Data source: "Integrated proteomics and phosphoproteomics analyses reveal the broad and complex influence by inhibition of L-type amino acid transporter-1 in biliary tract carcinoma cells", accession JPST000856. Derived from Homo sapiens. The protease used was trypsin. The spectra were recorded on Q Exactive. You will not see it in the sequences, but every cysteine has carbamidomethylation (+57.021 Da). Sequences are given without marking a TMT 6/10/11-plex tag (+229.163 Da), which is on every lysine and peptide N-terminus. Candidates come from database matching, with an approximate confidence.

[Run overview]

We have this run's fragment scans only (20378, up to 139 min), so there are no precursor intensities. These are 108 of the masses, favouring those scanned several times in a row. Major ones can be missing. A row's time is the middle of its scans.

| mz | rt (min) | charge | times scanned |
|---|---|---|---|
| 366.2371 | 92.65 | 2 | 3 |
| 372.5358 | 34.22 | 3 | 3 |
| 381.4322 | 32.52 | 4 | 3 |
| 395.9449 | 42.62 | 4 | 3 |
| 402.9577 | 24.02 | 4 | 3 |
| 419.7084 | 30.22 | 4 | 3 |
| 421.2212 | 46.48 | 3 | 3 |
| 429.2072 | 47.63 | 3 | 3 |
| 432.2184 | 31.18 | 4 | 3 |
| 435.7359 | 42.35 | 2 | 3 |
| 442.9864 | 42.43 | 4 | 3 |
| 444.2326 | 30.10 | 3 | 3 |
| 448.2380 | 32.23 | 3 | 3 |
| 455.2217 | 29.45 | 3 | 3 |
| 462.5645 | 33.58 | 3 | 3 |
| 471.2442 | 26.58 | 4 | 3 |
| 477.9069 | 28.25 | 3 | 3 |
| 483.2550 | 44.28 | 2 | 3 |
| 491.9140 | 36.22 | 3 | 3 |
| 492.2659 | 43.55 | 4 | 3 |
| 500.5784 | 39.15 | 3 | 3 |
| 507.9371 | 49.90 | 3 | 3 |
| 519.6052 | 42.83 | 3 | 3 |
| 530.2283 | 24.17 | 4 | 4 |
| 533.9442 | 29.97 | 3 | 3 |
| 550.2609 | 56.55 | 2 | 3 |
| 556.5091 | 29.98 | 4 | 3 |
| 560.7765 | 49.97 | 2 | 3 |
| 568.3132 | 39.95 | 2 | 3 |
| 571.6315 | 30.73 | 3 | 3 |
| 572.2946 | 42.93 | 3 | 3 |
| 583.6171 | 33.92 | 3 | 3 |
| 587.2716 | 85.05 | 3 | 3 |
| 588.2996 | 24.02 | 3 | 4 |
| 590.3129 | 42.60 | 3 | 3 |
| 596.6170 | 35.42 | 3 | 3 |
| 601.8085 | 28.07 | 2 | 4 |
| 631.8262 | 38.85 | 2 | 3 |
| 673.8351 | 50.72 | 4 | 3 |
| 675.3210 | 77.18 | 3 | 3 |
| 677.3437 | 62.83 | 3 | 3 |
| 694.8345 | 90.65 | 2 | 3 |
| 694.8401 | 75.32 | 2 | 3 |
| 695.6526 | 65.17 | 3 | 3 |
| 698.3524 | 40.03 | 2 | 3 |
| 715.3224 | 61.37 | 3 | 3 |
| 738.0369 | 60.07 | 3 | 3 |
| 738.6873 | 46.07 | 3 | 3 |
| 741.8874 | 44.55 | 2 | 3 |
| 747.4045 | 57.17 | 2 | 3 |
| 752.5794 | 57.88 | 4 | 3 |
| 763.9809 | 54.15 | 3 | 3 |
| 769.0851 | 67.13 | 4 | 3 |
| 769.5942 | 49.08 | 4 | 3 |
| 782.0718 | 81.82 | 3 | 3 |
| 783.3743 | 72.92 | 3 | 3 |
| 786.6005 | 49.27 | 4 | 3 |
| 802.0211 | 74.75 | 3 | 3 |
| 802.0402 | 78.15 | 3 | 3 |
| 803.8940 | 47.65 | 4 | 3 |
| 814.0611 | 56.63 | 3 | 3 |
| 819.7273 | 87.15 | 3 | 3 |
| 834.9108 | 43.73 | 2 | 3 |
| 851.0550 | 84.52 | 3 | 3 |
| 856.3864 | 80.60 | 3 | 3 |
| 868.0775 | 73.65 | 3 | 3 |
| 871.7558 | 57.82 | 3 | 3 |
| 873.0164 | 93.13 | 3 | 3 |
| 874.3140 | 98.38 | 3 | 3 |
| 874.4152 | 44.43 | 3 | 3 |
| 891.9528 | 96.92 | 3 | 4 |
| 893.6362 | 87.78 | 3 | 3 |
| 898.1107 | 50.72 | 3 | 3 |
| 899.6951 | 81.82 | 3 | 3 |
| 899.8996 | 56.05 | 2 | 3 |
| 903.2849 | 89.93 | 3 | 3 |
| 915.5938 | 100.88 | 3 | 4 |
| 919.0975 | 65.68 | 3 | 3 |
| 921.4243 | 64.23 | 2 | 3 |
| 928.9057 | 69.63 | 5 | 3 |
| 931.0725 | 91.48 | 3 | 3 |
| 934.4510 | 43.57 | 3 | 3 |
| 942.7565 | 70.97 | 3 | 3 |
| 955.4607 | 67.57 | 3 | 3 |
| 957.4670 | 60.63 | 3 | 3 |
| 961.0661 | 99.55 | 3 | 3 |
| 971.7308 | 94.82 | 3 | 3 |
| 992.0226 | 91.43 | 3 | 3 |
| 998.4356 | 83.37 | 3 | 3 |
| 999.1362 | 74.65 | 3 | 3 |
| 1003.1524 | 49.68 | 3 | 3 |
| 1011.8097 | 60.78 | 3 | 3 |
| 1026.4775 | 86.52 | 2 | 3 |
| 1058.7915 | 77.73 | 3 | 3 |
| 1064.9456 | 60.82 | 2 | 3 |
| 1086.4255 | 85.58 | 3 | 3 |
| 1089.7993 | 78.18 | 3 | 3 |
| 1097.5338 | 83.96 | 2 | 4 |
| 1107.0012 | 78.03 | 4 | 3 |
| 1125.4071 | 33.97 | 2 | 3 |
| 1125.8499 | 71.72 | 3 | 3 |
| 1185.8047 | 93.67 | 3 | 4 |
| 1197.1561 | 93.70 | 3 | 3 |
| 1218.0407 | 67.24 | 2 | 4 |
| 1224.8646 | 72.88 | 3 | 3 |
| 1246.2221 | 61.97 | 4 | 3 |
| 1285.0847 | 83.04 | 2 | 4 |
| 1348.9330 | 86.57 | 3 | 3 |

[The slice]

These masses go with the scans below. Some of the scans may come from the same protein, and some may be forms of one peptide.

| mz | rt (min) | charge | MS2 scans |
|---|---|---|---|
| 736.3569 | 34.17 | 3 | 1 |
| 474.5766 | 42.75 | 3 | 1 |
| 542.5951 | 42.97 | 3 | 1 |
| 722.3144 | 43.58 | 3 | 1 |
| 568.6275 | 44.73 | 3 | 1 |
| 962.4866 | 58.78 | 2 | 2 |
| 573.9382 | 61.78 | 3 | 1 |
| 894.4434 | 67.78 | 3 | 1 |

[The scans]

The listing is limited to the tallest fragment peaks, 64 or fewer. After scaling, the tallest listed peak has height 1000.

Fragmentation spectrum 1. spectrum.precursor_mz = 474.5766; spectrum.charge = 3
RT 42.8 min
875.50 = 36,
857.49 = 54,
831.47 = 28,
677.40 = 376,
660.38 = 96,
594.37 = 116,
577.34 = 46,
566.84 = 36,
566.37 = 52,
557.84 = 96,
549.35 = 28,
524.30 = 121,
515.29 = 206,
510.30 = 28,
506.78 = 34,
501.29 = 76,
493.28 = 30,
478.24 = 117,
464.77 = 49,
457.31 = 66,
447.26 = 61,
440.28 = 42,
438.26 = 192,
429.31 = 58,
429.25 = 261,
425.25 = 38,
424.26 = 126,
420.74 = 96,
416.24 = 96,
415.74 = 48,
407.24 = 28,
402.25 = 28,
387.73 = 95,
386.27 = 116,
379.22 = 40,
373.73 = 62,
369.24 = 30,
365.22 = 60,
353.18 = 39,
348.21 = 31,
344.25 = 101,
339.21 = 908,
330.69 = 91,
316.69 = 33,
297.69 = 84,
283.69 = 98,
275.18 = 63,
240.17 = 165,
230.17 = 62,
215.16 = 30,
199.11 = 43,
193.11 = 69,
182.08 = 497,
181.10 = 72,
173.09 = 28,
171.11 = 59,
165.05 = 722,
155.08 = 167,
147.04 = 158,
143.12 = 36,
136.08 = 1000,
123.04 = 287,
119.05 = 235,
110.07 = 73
Best candidate: RAHT[+79.9663]PTPGIY (prob. 0.99)
Marked peaks:
  110.07 H immonium
  136.08 Y immonium
  143.12 int(GI-CO)
  155.08 int(PG)
  171.11 int(GI)
  181.10 int(PT-H2O)
  182.08 y1
  199.11 int(PT)
  230.17 intact tag
  297.69 b3(2+)
  339.21 b4-H3PO4(2+)
  353.18 int(PTPG)
  386.27 b1
  387.73 b5-H3PO4(2+)
  429.31 a2
  438.26 b6-H3PO4(2+)
  440.28 b2-NH3
  457.31 b2
  478.24 b6-H2O(2+)
  515.29 b8-H3PO4(2+)
  566.37 a3
  577.34 b3-NH3
  594.37 b3
  677.40 b4-H3PO4
  875.50 b6-H3PO4

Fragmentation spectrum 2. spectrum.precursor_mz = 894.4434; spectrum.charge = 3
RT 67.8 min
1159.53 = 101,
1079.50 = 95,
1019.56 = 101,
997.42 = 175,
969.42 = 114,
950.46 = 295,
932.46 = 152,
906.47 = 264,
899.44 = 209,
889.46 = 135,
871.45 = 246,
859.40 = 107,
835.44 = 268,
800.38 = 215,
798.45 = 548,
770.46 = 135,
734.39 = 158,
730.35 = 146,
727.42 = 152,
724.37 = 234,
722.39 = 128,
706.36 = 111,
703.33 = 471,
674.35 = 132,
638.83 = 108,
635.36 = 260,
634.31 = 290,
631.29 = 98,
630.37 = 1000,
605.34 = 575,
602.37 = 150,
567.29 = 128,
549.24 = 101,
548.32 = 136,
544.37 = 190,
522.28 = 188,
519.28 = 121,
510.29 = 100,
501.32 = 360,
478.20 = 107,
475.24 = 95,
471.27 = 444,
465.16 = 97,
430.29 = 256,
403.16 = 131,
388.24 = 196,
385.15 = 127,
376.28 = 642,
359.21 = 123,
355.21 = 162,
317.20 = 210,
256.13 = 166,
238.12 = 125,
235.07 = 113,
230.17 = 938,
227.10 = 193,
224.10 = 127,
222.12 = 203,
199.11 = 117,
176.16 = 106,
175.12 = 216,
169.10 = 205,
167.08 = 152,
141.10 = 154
Best candidate: SLAEPATS[+79.9663]PGGNAEALATEGGDK (prob. 0.85) / SLAEPAT[+79.9663]SPGGNAEALATEGGDK (prob. 0.10)
Same sequence; the site is what is uncertain.
Marked peaks (first sequence):
  230.17 intact tag
  317.20 b1
  376.28 y1
  430.29 b2
  501.32 b3
  548.32 y3
  602.37 a4
  605.34 y4
  630.37 b4
  727.42 b5
  734.39 y5
  770.46 a6
  798.45 b6
  835.44 y6
  906.47 y7
  1019.56 y8

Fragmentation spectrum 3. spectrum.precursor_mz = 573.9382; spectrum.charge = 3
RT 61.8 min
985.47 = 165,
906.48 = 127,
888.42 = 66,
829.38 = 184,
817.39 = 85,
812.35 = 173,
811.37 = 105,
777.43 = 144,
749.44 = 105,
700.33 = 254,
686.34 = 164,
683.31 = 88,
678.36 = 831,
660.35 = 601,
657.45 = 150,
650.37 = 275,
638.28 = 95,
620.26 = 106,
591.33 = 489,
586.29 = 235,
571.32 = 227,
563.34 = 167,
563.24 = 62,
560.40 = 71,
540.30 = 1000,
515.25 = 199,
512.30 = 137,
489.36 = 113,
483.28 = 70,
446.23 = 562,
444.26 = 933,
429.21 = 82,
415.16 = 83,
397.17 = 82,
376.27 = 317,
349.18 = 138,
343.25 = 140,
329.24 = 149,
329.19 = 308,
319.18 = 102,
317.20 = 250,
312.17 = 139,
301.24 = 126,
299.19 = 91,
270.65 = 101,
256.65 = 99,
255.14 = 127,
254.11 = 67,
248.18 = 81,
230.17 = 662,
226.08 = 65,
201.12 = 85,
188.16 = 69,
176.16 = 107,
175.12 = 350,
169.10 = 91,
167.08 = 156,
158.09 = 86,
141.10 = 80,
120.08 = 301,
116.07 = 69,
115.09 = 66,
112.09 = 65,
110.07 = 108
Best candidate: S[+79.9663]PSGPPAMDLEGPR (prob. 0.90) / SPS[+79.9663]GPPAMDLEGPR (prob. 0.10)
Same sequence; the site is what is uncertain.
Marked peaks (first sequence):
  112.09 R-NH3 immonium
  158.09 y1-NH3
  175.12 y1
  230.17 intact tag
  255.14 y2-NH3
  312.17 y3-NH3
  329.19 y3
  397.17 b1
  415.16 int(PAMD)
  483.28 b3-H3PO4
  540.30 b4-H3PO4
  563.24 b3-H2O
  571.32 y5
  620.26 b4-H2O
  638.28 b4
  686.34 y6
  817.39 y7
  888.42 y8
  985.47 y9

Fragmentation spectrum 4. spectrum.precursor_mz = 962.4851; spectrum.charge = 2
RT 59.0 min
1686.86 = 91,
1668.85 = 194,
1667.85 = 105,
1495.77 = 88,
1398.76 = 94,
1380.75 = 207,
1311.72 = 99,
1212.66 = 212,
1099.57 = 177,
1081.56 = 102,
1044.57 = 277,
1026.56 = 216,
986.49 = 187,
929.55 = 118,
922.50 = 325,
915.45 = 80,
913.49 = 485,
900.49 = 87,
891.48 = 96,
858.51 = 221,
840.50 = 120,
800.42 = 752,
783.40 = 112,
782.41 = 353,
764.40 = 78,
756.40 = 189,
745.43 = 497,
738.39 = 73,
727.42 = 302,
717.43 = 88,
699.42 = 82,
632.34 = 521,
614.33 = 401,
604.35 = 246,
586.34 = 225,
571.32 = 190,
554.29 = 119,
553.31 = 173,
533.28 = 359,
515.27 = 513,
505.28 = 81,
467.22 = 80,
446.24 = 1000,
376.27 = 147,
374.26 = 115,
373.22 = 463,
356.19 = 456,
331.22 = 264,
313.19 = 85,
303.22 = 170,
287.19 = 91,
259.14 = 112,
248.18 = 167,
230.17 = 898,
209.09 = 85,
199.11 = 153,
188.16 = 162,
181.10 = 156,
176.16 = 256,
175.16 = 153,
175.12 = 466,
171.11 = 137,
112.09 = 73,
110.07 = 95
Best candidate: TDS[+79.9663]VIIADQTPTPTR (prob. 0.55) / TDSVIIADQT[+79.9663]PTPTR (prob. 0.40)
Same sequence; the site is what is uncertain.
Marked peaks (first sequence):
  112.09 R-NH3 immonium
  171.11 int(TP-CO)
  175.12 y1
  181.10 int(TP-H2O)
  199.11 int(TP)
  230.17 intact tag
  259.14 y2-NH3
  303.22 a1
  331.22 b1
  356.19 y3-NH3
  373.22 y3
  446.24 b2
  515.27 b3-H3PO4
  553.31 y5-H2O
  554.29 y5-NH3
  571.32 y5
  614.33 b4-H3PO4
  727.42 b5-H3PO4
  782.41 y7-H2O
  783.40 y7-NH3
  800.42 y7
  840.50 b6-H3PO4
  913.49 prec-H3PO4(2+)
  915.45 y8
  986.49 y9
  1026.56 b8-H3PO4
  1081.56 y10-H2O
  1099.57 y10
  1212.66 y11
  1311.72 y12
  1380.75 y13-H3PO4
  1495.77 y14-H3PO4

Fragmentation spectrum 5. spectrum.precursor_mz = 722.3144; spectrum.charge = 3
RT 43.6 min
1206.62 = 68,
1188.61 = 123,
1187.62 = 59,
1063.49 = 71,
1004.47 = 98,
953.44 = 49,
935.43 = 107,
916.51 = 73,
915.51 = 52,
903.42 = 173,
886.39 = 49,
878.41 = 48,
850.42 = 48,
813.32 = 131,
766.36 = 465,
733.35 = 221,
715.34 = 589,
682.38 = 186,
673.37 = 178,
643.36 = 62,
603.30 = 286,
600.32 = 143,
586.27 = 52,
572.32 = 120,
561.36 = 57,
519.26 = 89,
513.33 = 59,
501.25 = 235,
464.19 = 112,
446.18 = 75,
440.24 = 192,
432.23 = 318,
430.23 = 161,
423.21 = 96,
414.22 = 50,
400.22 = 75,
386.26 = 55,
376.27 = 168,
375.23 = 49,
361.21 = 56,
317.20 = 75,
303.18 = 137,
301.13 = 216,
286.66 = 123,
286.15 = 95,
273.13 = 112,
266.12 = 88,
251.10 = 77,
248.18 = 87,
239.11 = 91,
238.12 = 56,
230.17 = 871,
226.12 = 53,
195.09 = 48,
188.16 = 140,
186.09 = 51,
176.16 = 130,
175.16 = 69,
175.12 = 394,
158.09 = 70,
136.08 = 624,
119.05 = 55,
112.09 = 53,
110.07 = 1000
Best candidate: SDS[+79.9663]VDYGQTHYYHQR (prob. 0.99)
Marked peaks:
  110.07 H immonium
  112.09 R-NH3 immonium
  136.08 Y immonium
  158.09 y1-NH3
  175.12 y1
  186.09 int(GQ)
  230.17 intact tag
  239.11 int(TH)
  266.12 int(HQ)
  273.13 int(HY-CO)
  286.15 y2-NH3
  301.13 int(HY)
  303.18 y2
  317.20 b1
  414.22 b2-H2O
  423.21 y3-NH3
  432.23 b2
  440.24 y3
  464.19 int(HYY)
  501.25 b3-H3PO4
  586.27 y4-NH3
  600.32 b4-H3PO4
  603.30 y4
  715.34 b5-H3PO4
  766.36 y5
  813.32 b5
  878.41 b6-H3PO4
  886.39 y6-NH3
  903.42 y6
  935.43 b7-H3PO4
  1004.47 y7
  1063.49 b8-H3PO4

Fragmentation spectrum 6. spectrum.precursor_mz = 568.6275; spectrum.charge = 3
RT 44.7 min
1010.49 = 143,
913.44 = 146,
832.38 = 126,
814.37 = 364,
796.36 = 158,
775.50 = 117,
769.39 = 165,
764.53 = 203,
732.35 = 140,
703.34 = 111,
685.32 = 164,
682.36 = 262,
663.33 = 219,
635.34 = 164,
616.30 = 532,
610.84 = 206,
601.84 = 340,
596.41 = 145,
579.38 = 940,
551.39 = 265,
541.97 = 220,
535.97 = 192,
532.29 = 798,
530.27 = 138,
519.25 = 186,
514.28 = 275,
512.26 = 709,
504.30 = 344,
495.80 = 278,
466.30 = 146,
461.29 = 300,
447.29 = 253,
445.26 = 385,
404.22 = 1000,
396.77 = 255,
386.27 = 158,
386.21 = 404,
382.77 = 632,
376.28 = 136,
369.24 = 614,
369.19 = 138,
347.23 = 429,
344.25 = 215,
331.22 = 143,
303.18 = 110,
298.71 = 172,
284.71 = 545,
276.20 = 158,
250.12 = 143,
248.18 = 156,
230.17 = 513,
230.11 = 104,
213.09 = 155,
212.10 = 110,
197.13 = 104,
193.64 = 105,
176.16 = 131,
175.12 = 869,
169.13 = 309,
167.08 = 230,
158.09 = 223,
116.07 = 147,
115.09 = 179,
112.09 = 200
Best candidate: RPLPVES[+79.9663]PDTQR (prob. 0.99)
Marked peaks:
  112.09 R-NH3 immonium
  158.09 y1-NH3
  169.13 int(PV-CO)
  175.12 y1
  193.64 b1(2+)
  197.13 int(PV)
  212.10 int(TQ-H2O)
  213.09 int(PD)
  230.11 int(TQ)
  230.17 intact tag
  298.71 b3(2+)
  303.18 y2
  347.23 b4(2+)
  386.21 y3-H2O
  386.27 b1
  396.77 b5(2+)
  404.22 y3
  461.29 b6(2+)
  466.30 b2-NH3
  495.80 b7-H3PO4(2+)
  519.25 y4
  535.97 prec-H3PO4(3+)
  579.38 b3-NH3
  596.41 b3
  601.84 b9-H3PO4(2+)
  616.30 y5
  685.32 y6-H3PO4
  775.50 b5-NH3
  814.37 y7-H3PO4
  913.44 y8-H3PO4
  1010.49 y9-H3PO4

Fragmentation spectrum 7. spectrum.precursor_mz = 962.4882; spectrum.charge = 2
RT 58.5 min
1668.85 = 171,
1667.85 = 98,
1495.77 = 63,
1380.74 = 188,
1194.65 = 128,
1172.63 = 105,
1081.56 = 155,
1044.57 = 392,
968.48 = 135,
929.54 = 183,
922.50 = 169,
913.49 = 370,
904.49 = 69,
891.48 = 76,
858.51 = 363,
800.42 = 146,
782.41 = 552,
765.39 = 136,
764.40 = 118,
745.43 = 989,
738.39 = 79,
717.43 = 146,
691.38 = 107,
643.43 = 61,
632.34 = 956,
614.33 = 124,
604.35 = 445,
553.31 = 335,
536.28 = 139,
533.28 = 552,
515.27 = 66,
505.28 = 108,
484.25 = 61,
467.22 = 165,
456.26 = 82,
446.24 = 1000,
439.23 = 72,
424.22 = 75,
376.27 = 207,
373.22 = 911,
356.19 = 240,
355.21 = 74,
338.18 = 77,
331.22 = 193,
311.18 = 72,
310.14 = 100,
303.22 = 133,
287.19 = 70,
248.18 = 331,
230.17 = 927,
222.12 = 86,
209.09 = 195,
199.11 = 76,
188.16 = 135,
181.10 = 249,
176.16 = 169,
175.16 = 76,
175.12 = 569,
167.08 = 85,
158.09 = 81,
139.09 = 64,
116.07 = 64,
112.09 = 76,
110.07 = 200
Best candidate: TDSVIIADQTPT[+79.9663]PTR (prob. 0.95)
Marked peaks:
  112.09 R-NH3 immonium
  158.09 y1-NH3
  175.12 y1
  181.10 int(TP-H2O)
  199.11 int(TP)
  230.17 intact tag
  303.22 a1
  331.22 b1
  355.21 y3-H2O
  356.19 y3-NH3
  373.22 y3
  446.24 b2
  456.26 y4-H3PO4
  505.28 a3
  515.27 b3-H2O
  533.28 b3
  553.31 y5-H3PO4
  604.35 a4
  614.33 b4-H2O
  632.34 b4
  717.43 a5
  745.43 b5
  782.41 y7-H3PO4
  858.51 b6
  913.49 prec-H3PO4(2+)
  929.54 b7
  968.48 y9-H3PO4
  1044.57 b8
  1081.56 y10-H3PO4
  1172.63 b9
  1194.65 y11-H3PO4
  1380.74 y13-H3PO4
  1495.77 y14-H3PO4

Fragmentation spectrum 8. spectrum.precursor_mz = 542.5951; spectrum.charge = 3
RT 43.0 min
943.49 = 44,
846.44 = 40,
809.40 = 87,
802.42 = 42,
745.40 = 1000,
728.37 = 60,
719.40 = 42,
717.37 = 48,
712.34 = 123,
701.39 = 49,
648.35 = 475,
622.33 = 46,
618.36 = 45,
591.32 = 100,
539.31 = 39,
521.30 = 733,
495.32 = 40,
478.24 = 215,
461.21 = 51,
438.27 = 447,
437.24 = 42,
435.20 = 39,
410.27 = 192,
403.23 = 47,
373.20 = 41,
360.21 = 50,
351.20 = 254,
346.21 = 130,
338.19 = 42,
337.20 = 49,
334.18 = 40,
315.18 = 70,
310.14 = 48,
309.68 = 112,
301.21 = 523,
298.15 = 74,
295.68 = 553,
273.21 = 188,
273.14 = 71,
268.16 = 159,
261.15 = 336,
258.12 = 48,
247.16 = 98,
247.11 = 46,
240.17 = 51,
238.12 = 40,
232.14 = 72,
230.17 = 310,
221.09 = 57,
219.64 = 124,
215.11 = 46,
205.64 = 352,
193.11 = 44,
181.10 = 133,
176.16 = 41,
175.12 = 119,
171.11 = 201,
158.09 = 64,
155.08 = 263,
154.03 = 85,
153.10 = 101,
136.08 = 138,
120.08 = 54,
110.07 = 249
Best candidate: AHT[+79.9663]PTPGIYM[+15.9949]GR (prob. 0.98)
Marked peaks:
  110.07 H immonium
  136.08 Y immonium
  158.09 y1-NH3
  175.12 y1
  215.11 y2-NH3
  219.64 b2(2+)
  230.17 intact tag
  232.14 y2
  261.15 b3-H3PO4(2+)
  268.16 int(PGI)
  273.21 a1
  301.21 b1
  309.68 b4-H3PO4(2+)
  310.14 b3(2+)
  315.18 y3-CH4SO
  334.18 int(GIY)
  360.21 b5-H3PO4(2+)
  410.27 a2
  437.24 b7-H3PO4(2+)
  438.27 b2
  478.24 y4-CH4SO
  521.30 b3-H3PO4
  591.32 y5-CH4SO
  618.36 b4-H3PO4
  648.35 y6-CH4SO
  712.34 y6
  719.40 b5-H3PO4
  745.40 y7-CH4SO
  809.40 y7
  846.44 y8-CH4SO
  943.49 y9-CH4SO

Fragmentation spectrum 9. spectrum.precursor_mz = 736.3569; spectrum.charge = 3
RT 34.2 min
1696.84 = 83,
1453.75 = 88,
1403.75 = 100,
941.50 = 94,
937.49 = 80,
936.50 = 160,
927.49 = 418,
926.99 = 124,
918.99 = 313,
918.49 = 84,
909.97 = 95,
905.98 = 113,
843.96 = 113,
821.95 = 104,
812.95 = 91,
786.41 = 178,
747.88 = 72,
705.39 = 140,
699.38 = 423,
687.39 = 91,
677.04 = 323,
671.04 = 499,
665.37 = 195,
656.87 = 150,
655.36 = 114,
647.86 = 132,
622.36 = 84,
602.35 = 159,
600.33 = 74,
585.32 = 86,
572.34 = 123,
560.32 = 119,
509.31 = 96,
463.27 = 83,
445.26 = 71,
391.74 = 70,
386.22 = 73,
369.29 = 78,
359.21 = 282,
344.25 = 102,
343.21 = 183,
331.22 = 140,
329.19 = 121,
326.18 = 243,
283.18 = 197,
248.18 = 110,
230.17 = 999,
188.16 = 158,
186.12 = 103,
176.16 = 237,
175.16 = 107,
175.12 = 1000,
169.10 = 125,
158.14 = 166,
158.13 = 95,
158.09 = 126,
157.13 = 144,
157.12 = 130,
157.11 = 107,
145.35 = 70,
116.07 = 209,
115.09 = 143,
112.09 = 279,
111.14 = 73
Best candidate: ESRS[+79.9663]QS[+79.9663]KSPTGTPAR (prob. 0.70) / ESRS[+79.9663]QSKS[+79.9663]PTGTPAR (prob. 0.15) / ESRSQS[+79.9663]KS[+79.9663]PTGTPAR (prob. 0.10)
Same sequence; the site is what is uncertain.
Marked peaks (first sequence):
  112.09 R-NH3 immonium
  157.11 y1-H2O
  158.09 y1-NH3
  175.12 y1
  230.17 intact tag
  326.18 y3-NH3
  331.22 a1
  343.21 y3
  359.21 b1
  572.34 y9(2+)
  585.32 b3-NH3
  602.35 b3
  699.38 y7
  786.41 y8

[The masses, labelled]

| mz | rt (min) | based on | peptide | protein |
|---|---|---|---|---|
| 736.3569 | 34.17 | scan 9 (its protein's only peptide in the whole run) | ESRS[+79.9663]QS[+79.9663]KSPTGTPAR (site uncertain) | TRA2A (rests on one peptide) |
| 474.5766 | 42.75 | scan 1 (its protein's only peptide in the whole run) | RAHT[+79.9663]PTPGIY | TRA2A (rests on one peptide) |
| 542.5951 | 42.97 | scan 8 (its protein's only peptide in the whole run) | AHT[+79.9663]PTPGIYM[+15.9949]GR | TRA2A (rests on one peptide) |
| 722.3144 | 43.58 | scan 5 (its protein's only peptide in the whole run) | SDS[+79.9663]VDYGQTHYYHQR | SAMD4A (rests on one peptide) |
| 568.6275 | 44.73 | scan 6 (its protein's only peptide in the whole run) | RPLPVES[+79.9663]PDTQR | KLF3 (rests on one peptide) |
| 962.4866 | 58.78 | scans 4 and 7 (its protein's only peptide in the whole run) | TDSVIIADQTPT[+79.9663]PTR | ATF7 (rests on one peptide) |
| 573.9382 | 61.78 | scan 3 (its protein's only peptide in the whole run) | S[+79.9663]PSGPPAMDLEGPR (site uncertain) | APBA3 (rests on one peptide) |
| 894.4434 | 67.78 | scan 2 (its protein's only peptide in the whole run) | SLAEPATS[+79.9663]PGGNAEALATEGGDK (site uncertain) | ZBTB17 (rests on one peptide) |

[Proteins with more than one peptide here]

- Scans 1, 8 and 9: 3 peptides of Transformer-2 protein homolog alpha (TRA2A, Q13595). These scans cover residues 13-27 and 199-211 of its 282 residues.